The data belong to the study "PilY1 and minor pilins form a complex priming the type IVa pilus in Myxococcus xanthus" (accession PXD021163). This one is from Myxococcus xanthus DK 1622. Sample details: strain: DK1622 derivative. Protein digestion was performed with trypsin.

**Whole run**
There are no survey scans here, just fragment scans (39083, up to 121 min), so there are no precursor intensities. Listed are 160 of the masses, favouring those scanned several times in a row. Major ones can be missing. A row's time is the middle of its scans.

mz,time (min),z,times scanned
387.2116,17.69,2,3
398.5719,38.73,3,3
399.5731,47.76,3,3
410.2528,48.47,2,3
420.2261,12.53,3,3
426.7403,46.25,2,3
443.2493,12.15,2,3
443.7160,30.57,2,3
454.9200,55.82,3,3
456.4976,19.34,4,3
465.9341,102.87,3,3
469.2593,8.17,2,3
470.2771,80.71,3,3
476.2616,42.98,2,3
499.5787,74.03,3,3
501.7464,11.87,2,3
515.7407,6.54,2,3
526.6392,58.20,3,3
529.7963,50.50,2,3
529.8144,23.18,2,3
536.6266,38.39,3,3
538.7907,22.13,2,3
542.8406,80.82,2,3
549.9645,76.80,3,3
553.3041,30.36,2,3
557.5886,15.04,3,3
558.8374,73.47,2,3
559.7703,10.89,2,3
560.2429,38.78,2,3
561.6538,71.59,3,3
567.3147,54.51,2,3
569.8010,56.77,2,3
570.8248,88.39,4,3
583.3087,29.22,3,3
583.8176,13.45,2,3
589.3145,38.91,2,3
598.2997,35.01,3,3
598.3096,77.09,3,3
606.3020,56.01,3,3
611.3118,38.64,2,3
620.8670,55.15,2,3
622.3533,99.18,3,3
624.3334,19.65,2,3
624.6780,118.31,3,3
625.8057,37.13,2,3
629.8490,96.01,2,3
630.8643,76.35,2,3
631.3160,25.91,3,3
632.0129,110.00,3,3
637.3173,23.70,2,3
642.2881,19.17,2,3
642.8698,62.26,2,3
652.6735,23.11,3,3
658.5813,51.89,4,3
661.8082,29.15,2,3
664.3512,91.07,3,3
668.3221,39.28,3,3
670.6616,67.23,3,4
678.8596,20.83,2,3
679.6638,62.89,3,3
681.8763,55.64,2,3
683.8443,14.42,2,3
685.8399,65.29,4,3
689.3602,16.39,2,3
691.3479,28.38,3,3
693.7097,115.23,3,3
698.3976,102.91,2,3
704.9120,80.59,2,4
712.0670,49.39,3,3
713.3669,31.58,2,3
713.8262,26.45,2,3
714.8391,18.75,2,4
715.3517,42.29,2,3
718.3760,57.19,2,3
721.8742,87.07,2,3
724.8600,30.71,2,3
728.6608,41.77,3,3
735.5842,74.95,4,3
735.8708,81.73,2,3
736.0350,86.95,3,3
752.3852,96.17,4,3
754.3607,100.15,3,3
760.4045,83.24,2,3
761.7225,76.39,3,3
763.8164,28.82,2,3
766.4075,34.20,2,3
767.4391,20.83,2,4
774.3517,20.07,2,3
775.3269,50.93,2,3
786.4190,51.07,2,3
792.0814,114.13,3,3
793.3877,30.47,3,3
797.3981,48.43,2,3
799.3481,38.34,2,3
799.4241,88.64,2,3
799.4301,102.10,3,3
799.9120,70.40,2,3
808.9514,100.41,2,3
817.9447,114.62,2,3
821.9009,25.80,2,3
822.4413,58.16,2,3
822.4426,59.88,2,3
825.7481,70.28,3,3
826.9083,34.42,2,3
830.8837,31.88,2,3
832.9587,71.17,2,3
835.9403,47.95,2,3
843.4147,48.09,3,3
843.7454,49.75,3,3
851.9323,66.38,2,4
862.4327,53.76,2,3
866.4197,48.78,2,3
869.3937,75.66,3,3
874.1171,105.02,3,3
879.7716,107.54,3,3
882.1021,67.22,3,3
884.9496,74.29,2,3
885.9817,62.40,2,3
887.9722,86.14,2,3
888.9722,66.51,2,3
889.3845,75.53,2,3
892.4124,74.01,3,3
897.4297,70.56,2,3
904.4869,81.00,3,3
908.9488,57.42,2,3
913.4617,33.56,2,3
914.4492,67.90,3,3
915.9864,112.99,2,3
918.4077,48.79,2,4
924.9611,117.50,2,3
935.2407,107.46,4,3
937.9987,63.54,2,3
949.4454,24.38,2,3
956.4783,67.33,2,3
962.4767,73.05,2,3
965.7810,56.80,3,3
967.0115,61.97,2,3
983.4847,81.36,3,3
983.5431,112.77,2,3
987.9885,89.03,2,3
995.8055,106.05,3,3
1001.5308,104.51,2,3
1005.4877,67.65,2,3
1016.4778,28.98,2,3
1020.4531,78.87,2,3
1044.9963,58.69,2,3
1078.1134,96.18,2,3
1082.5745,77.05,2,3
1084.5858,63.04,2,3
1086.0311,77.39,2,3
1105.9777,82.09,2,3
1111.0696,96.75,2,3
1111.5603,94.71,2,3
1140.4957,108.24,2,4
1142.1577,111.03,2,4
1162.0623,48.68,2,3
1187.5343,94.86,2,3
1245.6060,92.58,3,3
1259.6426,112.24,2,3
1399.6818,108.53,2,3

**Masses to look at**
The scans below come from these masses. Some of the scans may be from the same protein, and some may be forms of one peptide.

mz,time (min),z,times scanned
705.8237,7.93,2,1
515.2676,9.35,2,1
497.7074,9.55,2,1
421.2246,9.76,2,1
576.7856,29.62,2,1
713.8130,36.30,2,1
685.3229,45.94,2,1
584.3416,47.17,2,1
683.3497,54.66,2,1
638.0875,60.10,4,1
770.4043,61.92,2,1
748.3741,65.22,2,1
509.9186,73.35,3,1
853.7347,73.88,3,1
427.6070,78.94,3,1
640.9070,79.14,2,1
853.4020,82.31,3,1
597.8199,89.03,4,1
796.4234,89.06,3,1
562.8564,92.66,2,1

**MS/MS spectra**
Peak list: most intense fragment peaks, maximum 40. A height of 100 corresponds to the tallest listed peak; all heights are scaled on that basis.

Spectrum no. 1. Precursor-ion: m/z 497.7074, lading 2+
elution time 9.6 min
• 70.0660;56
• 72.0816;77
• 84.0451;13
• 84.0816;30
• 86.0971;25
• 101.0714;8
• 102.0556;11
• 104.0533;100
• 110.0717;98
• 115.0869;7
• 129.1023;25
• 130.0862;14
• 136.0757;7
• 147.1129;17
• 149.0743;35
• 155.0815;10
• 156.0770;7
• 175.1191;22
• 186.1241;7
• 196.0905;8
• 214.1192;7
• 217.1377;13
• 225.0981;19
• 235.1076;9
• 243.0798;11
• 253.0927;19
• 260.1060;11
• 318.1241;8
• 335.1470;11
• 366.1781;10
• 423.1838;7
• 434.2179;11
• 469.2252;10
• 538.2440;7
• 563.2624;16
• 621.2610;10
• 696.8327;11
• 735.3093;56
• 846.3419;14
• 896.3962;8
Peaks accounted for:
mz,ion
72.08,immonium V
84.05,immonium E-H2O
101.07,immonium Q
102.06,immonium E
104.05,immonium M
175.12,y1
243.08,b2-NH3
260.11,b2
318.12,y2-NH3
335.15,y2
423.18,y7-H2O^2+
434.22,y3
563.26,y4
735.31,y6
846.34,y7-NH3
Interpretation: MQGDEVC[+57.0215]R - 0.99

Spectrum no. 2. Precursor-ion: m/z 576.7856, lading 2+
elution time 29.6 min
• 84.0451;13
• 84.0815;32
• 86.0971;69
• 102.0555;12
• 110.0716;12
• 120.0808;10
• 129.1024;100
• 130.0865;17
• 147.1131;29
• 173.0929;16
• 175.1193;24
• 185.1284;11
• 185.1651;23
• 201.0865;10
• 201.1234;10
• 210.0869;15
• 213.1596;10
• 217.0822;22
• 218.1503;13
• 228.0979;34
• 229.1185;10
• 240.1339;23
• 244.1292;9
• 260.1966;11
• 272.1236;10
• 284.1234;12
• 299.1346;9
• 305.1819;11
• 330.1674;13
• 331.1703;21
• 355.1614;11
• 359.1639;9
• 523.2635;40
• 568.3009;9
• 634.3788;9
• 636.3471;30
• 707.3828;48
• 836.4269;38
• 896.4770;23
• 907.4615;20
Peaks accounted for:
mz,ion
84.05,immonium E-H2O
86.10,immonium L/I
102.06,immonium E
175.12,y1
228.10,b3-H2O
272.12,internal AEA
299.13,b4-H2O
523.26,y4
636.35,y5
707.38,y6
836.43,y7
907.46,y8
Interpretation: GSTAEAIANYR - 0.99

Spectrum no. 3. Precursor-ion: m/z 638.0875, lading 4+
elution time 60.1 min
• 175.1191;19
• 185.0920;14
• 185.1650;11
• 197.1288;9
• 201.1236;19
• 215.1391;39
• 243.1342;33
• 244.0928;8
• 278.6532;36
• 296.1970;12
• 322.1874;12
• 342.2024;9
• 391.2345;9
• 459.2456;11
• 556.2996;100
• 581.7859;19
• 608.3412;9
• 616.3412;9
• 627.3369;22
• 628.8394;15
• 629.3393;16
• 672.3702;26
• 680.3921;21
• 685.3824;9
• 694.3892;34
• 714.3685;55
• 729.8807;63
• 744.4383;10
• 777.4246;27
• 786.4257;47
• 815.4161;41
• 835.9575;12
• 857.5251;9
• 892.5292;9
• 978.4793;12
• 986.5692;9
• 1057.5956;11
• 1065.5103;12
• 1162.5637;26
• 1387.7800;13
Peaks accounted for:
mz,ion
175.12,y1
185.09,internal PS
197.13,internal TI-H2O
201.12,b2
215.14,internal TI
278.65,y4^2+
296.20,b3-H2O
322.19,y2
459.25,y3
556.30,y4
581.79,y10^2+
627.34,y5
628.84,b12-H2O^2+
629.34,b12-NH3^2+
685.38,b13-H2O^2+
694.39,b13^2+
714.37,y6
777.42,b15-H2O^2+
786.43,b15^2+
815.42,y7
892.53,b8
978.48,y8
1065.51,y9
1162.56,y10
1387.78,b13
Interpretation: VTITHLLNHTSGIPSYTSAPHFR - 0.99

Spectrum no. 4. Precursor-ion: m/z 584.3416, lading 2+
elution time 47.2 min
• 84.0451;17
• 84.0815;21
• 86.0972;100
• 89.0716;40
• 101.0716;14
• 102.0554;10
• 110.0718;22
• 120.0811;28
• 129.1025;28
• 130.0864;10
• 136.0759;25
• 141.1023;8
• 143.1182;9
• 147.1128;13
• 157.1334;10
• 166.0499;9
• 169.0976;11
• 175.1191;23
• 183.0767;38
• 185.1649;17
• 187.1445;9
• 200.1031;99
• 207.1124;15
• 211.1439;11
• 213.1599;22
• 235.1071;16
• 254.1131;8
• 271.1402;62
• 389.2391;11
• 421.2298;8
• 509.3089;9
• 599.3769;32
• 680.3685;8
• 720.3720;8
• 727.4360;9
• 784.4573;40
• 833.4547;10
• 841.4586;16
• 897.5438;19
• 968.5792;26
Peaks accounted for:
mz,ion
84.05,immonium E-H2O
84.08,immonium K-NH3
86.10,immonium L/I
101.07,immonium Q
102.06,immonium E
129.10,y1-H2O
130.09,y1-NH3
141.10,internal AP-CO
147.11,y1
169.10,internal AP
183.08,b2-NH3
200.10,b2
211.14,internal PL
254.11,b3-NH3
271.14,b3
389.24,y3
599.38,y5
727.44,y7
784.46,y8
897.54,y9
968.58,y10
Interpretation: AQALGGAPLLEK - 0.99

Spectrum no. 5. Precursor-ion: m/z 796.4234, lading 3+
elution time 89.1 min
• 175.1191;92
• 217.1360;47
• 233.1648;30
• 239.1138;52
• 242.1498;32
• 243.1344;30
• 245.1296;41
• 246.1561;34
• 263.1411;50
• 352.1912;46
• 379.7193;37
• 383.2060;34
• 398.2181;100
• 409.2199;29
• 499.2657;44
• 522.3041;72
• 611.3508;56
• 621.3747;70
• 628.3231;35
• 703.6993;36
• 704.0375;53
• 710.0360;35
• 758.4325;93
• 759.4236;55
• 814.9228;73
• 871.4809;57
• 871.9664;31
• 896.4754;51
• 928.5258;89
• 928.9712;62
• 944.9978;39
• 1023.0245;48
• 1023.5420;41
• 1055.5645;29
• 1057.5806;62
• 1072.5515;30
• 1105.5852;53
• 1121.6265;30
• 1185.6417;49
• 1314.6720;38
Peaks accounted for:
mz,ion
175.12,y1
233.16,a2
239.11,internal HT
243.13,internal LE
246.16,y2
379.72,y6^2+
398.22,b3
409.22,y3
499.27,b4
522.30,y4
621.37,y5
628.32,b5-H2O
758.43,y6
759.42,b6
814.92,y15^2+
928.53,y8
945.00,y17^2+
1055.56,b10-H2O
1057.58,y9
1185.64,y10
1314.67,y11
Interpretation: FLHTFLGGSLEQEGLHVLYAR - 0.99

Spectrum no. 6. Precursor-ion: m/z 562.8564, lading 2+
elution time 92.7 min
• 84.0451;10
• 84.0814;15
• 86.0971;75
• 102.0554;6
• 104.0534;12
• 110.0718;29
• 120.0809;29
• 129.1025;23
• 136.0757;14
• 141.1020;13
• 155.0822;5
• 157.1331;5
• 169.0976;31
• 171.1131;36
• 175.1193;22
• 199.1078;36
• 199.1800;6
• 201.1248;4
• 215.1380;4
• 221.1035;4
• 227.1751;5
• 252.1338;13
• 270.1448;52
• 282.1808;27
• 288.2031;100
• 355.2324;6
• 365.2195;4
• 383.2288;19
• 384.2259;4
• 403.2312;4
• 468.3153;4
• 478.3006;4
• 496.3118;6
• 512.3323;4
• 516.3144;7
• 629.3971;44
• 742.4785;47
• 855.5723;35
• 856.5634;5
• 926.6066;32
Peaks accounted for:
mz,ion
86.10,immonium L/I
141.10,internal PA-CO
169.10,internal PA
171.11,a2
175.12,y1
199.11,b2
199.18,internal LI-CO
227.18,internal LI
252.13,b3-H2O
270.14,b3
282.18,internal PAL
288.20,y2
355.23,a4
365.22,b4-H2O
383.23,b4
403.23,y3
468.32,a5
478.30,b5-H2O
496.31,b5
512.33,y9^2+
516.31,y4
629.40,y5
742.48,y6
855.57,y7
926.61,y8
Interpretation: TPALILLDLR - 0.99

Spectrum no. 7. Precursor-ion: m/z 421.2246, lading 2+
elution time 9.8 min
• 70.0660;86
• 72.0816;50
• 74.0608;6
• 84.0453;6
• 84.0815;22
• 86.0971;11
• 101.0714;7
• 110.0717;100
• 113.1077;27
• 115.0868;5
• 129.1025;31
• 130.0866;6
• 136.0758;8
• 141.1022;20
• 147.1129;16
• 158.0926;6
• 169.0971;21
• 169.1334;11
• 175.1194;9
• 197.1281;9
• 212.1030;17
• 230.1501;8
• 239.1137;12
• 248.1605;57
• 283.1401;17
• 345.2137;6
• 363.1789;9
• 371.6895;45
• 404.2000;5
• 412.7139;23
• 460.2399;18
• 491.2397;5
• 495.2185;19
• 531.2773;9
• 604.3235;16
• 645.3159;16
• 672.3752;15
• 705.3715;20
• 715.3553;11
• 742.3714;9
Peaks accounted for:
mz,ion
70.07,immonium P
72.08,immonium V
74.06,immonium T
84.08,immonium K-NH3
129.10,y1-H2O
130.09,y1-NH3
141.10,internal AP-CO
147.11,y1
169.10,internal AP
169.13,a2
197.13,b2
212.10,internal PN
230.15,y2-H2O
248.16,y2
283.14,internal PNA
363.18,y7-NH3^2+
371.69,y7^2+
412.71,precursor-NH3^2+
460.24,y4
495.22,internal PNAPD
531.28,y5
645.32,y6
742.37,y7
Interpretation: VPNAPDTK - 0.99

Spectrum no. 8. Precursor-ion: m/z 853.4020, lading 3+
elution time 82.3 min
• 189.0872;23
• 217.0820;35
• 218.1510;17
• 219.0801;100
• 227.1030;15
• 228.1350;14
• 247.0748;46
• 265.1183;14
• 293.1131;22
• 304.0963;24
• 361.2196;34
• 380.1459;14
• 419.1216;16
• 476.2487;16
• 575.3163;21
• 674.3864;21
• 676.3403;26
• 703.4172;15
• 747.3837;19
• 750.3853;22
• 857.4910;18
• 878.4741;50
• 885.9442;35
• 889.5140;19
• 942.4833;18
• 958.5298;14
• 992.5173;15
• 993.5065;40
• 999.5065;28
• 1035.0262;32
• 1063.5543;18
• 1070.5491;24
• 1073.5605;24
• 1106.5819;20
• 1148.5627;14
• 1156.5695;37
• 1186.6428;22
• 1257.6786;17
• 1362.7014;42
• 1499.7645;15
Peaks accounted for:
mz,ion
219.08,a2
228.14,internal NL
247.07,b2
304.10,b3
361.22,y3
419.12,b4
476.25,y4
575.32,y5
674.39,y6
750.39,y14^2+
878.47,y8
885.94,y17^2+
942.48,y18^2+
993.51,y9
999.51,y19^2+
1035.03,y20^2+
1070.55,y21^2+
1106.58,y10
1156.57,y23^2+
1362.70,y13
1499.76,y14
Interpretation: DMGDAANLAAEHGAQLDGFVVDVSR - 0.99

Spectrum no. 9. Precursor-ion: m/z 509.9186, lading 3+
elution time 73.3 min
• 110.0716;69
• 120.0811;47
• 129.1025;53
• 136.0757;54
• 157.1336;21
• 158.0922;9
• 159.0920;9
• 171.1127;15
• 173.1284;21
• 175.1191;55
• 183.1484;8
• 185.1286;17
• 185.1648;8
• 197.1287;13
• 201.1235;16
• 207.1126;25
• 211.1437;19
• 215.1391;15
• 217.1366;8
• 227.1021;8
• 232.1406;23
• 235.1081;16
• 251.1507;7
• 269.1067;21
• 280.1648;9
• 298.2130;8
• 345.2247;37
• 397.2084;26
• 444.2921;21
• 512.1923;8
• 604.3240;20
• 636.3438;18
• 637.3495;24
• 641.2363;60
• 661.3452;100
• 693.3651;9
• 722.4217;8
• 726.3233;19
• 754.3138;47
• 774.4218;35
Peaks accounted for:
mz,ion
110.07,immonium H
158.09,y1-NH3
171.11,internal LG
175.12,y1
232.14,y2
269.11,b2
345.22,y3
444.29,y4
512.19,b5
604.32,y5
641.24,b6
661.35,y6
726.32,a7
754.31,b7
774.42,y7
Interpretation: HMGADELLGC[+57.0215]VLGR - 0.99

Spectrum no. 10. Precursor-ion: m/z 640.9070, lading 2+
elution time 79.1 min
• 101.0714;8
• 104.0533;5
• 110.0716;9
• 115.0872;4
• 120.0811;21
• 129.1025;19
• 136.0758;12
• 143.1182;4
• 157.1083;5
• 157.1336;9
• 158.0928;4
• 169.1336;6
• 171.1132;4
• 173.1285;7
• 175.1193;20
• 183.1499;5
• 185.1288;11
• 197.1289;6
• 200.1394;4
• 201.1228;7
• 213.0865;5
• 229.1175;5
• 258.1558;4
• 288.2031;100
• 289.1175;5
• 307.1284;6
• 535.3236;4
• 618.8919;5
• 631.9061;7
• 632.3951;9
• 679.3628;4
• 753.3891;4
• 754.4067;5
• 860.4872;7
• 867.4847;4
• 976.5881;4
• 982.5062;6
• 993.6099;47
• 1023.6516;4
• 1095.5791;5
Peaks accounted for:
mz,ion
157.11,y1-H2O
157.13,internal AL-CO
158.09,y1-NH3
175.12,y1
185.13,internal AL
201.12,internal LD-CO
229.12,internal LD
258.16,b2
288.20,y2
631.91,precursor-H2O^2+
632.40,precursor-NH3^2+
976.59,b9-NH3
993.61,b9
1023.65,y9
Interpretation: RTPALILLDLR - 0.90

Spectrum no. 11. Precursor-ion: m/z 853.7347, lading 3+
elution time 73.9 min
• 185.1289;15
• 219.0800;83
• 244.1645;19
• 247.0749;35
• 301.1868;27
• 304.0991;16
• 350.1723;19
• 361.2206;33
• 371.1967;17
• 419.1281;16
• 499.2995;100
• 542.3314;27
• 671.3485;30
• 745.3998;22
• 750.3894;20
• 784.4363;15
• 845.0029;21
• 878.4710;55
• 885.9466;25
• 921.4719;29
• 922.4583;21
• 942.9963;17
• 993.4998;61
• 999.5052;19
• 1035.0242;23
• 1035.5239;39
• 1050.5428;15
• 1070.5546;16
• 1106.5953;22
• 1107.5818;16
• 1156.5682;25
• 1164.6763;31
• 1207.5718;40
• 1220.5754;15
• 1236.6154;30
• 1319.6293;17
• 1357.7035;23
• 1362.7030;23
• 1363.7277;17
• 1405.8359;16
Peaks accounted for:
mz,ion
185.13,internal LA
219.08,a2
247.07,b2
304.10,b3
361.22,y3
419.13,b4
750.39,y14^2+
878.47,y8
885.95,y17^2+
993.50,y9
999.51,y19^2+
1035.02,y20^2+
1035.52,y20^2+ 13C
1070.55,y21^2+
1106.60,y10
1156.57,y23^2+
1362.70,y13
Interpretation: DMGDAANLAAEHGAQLDGFVVDVSR isolated at M+1 - 0.99

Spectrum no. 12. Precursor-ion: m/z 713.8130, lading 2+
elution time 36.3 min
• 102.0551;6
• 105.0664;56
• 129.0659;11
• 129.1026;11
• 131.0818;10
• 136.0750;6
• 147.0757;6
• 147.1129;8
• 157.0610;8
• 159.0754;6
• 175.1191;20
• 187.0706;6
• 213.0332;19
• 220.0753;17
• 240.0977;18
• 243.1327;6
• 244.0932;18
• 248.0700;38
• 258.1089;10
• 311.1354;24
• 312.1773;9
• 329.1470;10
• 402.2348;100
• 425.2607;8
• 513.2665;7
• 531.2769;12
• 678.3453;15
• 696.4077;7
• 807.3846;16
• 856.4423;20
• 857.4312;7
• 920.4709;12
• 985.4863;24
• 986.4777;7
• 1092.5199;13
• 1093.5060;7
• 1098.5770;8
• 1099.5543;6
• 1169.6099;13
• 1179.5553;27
Peaks accounted for:
mz,ion
102.06,immonium E
129.10,y1-H2O
131.08,internal GT-CO
147.11,y1
159.08,internal GT
220.08,a2
243.13,internal LE
248.07,b2
402.23,y4
513.27,y5-H2O
531.28,y5
678.35,y6
807.38,y7
920.47,y8
1092.52,y10
1179.56,y11
Interpretation: SC[+57.0215]SGDLEFEPGTK - 0.99

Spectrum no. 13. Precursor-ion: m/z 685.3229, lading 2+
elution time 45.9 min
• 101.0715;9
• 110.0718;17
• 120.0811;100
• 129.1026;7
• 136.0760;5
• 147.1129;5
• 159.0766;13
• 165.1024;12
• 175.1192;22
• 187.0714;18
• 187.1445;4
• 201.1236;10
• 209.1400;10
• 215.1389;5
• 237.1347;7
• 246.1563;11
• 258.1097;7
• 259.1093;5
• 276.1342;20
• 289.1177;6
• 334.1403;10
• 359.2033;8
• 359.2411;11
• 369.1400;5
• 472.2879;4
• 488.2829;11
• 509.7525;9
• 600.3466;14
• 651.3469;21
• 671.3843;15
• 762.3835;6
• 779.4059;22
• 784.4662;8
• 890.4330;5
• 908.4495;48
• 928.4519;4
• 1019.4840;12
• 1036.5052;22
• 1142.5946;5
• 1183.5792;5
Peaks accounted for:
mz,ion
101.07,immonium Q
120.08,immonium F
136.08,immonium Y
159.08,a2
175.12,y1
187.07,b2
246.16,y2
258.11,internal QE
276.13,internal FQ
334.14,b3
359.24,y3
488.28,y4
509.75,y8-H2O^2+
651.35,y5
762.38,y6-NH3
779.41,y6
890.43,y7-H2O
908.45,y7
1019.48,y8-NH3
1036.51,y8
1183.58,y9
Interpretation: DAFQEQYELAR - 0.99
Probably mixed in: EVNDELAGALPSR (2+, m/z 685.85): y3 359.20, y4 472.29, y6 600.35, y7 671.38, y8 784.47

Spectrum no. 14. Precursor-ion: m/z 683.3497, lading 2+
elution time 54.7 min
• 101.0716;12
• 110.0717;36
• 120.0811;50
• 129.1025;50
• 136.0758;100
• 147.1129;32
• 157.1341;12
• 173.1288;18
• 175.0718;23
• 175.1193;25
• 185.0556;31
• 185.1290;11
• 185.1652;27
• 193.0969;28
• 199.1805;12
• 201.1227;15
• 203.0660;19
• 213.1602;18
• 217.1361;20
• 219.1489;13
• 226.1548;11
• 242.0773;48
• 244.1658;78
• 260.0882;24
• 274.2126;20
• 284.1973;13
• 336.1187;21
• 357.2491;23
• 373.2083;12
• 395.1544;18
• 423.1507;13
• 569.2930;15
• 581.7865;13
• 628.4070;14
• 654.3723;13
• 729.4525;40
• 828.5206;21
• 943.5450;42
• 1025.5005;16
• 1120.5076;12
Peaks accounted for:
mz,ion
129.10,y1-H2O
136.08,immonium Y
147.11,y1
173.13,internal VT-CO
175.07,a2
185.06,b2-H2O
185.17,internal VL-CO
201.12,internal VT
203.07,b2
213.16,internal VL
226.15,y2-H2O
242.08,b3-H2O
244.17,y2
260.09,b3
336.12,internal GYD
357.25,y3
373.21,internal VTAT
395.15,a4
423.15,b4
628.41,y6
729.45,y7
828.52,y8
943.55,y9
Interpretation: DSGYDVTATVLPK - 0.99

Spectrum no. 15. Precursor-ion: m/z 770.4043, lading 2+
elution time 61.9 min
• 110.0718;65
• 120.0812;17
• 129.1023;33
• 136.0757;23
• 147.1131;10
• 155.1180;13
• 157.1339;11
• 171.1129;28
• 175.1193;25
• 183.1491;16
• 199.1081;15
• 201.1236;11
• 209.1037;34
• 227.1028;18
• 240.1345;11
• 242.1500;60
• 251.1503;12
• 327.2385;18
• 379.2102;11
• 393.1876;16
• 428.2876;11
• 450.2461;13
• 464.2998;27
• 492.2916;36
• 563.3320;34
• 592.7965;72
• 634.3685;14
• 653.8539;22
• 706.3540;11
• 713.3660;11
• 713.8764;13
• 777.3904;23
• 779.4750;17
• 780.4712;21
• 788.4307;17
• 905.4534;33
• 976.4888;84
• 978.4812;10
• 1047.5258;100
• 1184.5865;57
Peaks accounted for:
mz,ion
110.07,immonium H
171.11,b2
175.12,y1
209.10,internal HA
242.15,b3
251.15,internal IH
379.21,internal GAIH
393.19,y3
464.30,a5
492.29,b5
563.33,b6
592.80,y11^2+
634.37,b7
706.35,y6
713.37,y14^2+
777.39,y7
905.45,y8
976.49,y9
1047.53,y10
1184.59,y11
Interpretation: LGAIHAAQAALESMR isolated at M+1 - 0.90

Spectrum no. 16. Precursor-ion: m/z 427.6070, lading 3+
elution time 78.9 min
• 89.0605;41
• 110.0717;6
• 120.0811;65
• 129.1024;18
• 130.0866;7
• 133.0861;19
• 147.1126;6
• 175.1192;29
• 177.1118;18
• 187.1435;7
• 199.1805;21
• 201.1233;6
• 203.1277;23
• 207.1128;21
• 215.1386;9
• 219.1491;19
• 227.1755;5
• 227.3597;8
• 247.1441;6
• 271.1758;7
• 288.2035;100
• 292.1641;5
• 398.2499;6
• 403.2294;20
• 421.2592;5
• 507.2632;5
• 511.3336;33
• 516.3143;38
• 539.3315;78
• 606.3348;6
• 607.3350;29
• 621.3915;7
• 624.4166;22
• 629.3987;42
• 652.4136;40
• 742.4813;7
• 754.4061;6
Against scan 6, this peptide measures about 156.10 Da heavier. Recurring here: scan 6's y1, y2, y3, y4, y5 and y6. Shifted by that mass: that scan's b4 to 539.33 (b5 here), b5 to 652.41 (b6 here).
Peaks accounted for:
mz,ion
175.12,y1
199.18,internal LI-CO
227.18,internal LI
271.18,y2-NH3
288.20,y2
403.23,y3
511.33,a5
516.31,y4
539.33,b5
624.42,a6
629.40,y5
652.41,b6
742.48,y6
Interpretation: RTPALILLDLR - 0.99

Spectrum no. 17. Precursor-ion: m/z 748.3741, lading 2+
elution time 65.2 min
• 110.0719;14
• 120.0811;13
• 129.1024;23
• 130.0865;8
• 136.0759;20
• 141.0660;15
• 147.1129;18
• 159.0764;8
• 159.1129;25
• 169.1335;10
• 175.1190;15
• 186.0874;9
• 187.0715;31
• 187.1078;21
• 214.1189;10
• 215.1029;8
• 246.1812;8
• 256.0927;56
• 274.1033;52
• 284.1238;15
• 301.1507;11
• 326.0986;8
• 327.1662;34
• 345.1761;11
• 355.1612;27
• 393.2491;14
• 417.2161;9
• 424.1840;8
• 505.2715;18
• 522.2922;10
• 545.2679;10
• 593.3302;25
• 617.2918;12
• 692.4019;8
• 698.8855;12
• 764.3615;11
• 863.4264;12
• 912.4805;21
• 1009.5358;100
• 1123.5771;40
Peaks accounted for:
mz,ion
120.08,immonium F
129.10,y1-H2O
130.09,y1-NH3
136.08,immonium Y
147.11,y1
159.08,a2
159.11,internal SV-CO
187.07,b2
187.11,internal SV
214.12,internal VN
246.18,y2
256.09,b3-H2O
274.10,b3
301.15,internal SVN
355.16,b4-H2O
393.25,y3
417.22,internal PYGV
505.27,y9^2+
522.29,y4
593.33,y5
617.29,internal PYGVAE
692.40,y6
912.48,y8
1009.54,y9
1123.58,y10
Interpretation: ADSVNPYGVAEFVK - 0.99

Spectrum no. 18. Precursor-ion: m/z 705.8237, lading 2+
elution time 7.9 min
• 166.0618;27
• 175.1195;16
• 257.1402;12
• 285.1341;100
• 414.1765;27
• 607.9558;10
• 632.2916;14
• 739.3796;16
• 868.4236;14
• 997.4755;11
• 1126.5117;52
Peaks accounted for:
mz,ion
175.12,y1
257.14,a2
285.13,b2
414.18,b3
632.29,y10^2+
739.38,y6
868.42,y7
997.48,y8
1126.51,y9
Interpretation: FHEEEHQEAVR - 0.99

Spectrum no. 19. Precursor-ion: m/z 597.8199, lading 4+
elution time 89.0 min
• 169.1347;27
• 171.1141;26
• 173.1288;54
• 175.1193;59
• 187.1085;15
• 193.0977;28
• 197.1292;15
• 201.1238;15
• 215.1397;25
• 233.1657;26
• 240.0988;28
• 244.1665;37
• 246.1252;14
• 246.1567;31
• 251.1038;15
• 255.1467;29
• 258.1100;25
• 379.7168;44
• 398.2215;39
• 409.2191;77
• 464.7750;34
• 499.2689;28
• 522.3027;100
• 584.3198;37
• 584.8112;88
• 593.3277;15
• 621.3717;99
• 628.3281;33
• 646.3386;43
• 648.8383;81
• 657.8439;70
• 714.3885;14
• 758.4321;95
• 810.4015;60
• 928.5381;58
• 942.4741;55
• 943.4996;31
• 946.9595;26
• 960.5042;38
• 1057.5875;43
Peaks accounted for:
mz,ion
171.11,internal LG
173.13,internal SL-CO
175.12,y1
201.12,internal SL
233.17,a2
240.10,internal EQ-H2O
246.16,y2
258.11,internal EQ
379.72,y6^2+
398.22,b3
409.22,y3
464.78,y8^2+
499.27,b4
522.30,y4
584.32,y10-H2O^2+
584.81,y10-NH3^2+
593.33,y10^2+
621.37,y5
628.33,b5-H2O
646.34,b5
648.84,y11-H2O^2+
657.84,y11^2+
714.39,y12^2+
758.43,y6
928.54,y8
942.47,b9-H2O
960.50,b9
1057.59,y9
Interpretation: FLHTFLGGSLEQEGLHVLYAR isolated at M+1 - 0.99

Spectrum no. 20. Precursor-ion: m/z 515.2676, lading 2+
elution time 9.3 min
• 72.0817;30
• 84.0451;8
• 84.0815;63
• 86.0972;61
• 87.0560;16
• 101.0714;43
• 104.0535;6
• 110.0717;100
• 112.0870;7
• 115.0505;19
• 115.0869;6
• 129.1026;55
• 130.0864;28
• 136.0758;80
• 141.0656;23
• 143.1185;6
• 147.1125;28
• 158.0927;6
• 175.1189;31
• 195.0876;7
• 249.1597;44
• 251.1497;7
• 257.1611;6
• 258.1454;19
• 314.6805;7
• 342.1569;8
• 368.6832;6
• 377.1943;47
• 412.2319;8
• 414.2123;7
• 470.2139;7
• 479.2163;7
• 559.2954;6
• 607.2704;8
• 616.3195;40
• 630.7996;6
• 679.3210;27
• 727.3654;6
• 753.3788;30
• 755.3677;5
Peaks accounted for:
mz,ion
84.05,immonium Q-NH3
84.08,immonium K-NH3
86.10,immonium L/I
101.07,immonium Q
110.07,immonium H
129.10,y1-H2O
130.09,y1-NH3
136.08,immonium Y
147.11,y1
195.09,internal HG
249.16,a2
251.15,internal IH
257.16,y2-H2O
258.15,y2-NH3
342.16,internal HGF
368.68,y6-NH3^2+
377.19,y6^2+
412.23,y3
414.21,b3
470.21,internal GFHQ
479.22,internal HGFH
559.30,y4
616.32,y5
727.37,a6
753.38,y6
755.37,b6
Interpretation: YIHGFHQK - 0.99

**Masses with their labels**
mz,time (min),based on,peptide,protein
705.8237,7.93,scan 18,FHEEEHQEAVR,Na+/H+ antiporter (Q1D257)
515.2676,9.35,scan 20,YIHGFHQK,Beta-lactamase (Q1D9T9)
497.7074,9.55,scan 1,MQGDEVC[+57.0215]R,Response regulator (Q1CWT6)
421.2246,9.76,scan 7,VPNAPDTK,Beta-lactamase (Q1D9T9)
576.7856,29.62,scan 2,GSTAEAIANYR,Beta-lactamase (Q1D9T9)
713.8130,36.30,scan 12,SC[+57.0215]SGDLEFEPGTK,Beta-lactamase (Q1D9T9)
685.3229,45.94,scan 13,DAFQEQYELAR,Na+/H+ antiporter (Q1D257)
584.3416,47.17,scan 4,AQALGGAPLLEK,Response regulator (Q1CWT6)
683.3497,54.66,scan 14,DSGYDVTATVLPK,Beta-lactamase (Q1D9T9)
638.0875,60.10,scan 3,VTITHLLNHTSGIPSYTSAPHFR,Beta-lactamase (Q1D9T9)
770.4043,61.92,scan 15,LGAIHAAQAALESMR isolated at M+1,Na+/H+ antiporter (Q1D257)
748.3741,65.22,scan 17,ADSVNPYGVAEFVK,Beta-lactamase (Q1D9T9)
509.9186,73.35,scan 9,HMGADELLGC[+57.0215]VLGR,Response regulator (Q1CWT6)
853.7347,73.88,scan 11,DMGDAANLAAEHGAQLDGFVVDVSR isolated at M+1,Response regulator (Q1CWT6)
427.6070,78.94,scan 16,RTPALILLDLR,Response regulator (Q1CWT6)
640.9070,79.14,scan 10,RTPALILLDLR,Response regulator (Q1CWT6)
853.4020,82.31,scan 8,DMGDAANLAAEHGAQLDGFVVDVSR,Response regulator (Q1CWT6)
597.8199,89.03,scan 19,FLHTFLGGSLEQEGLHVLYAR isolated at M+1,Response regulator (Q1CWT6)
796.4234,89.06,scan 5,FLHTFLGGSLEQEGLHVLYAR,Response regulator (Q1CWT6)
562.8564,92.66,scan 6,TPALILLDLR,Response regulator (Q1CWT6)

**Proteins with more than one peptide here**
- Scans 1, 4, 5, 6, 8, 9, 10, 11, 16 and 19: 7 peptides of Response regulator (MXAN_7024, Q1CWT6). These scans cover residues 51-61, 65-72, 150-195, 232-243 and 245-258 of its 387 residues.
- Scans 2, 3, 7, 12, 14, 17 and 20: 7 peptides of Beta-lactamase (MXAN_2364, Q1D9T9). These scans cover residues 17-24, 54-61, 106-142, 144-156, 195-207 and 361-371 of its 469 residues.
- Scans 13, 15 and 18: 3 peptides of Na+/H+ antiporter (MXAN_5112, Q1D257). These scans cover residues 401-411, 414-428 and 466-476 of its 536 residues.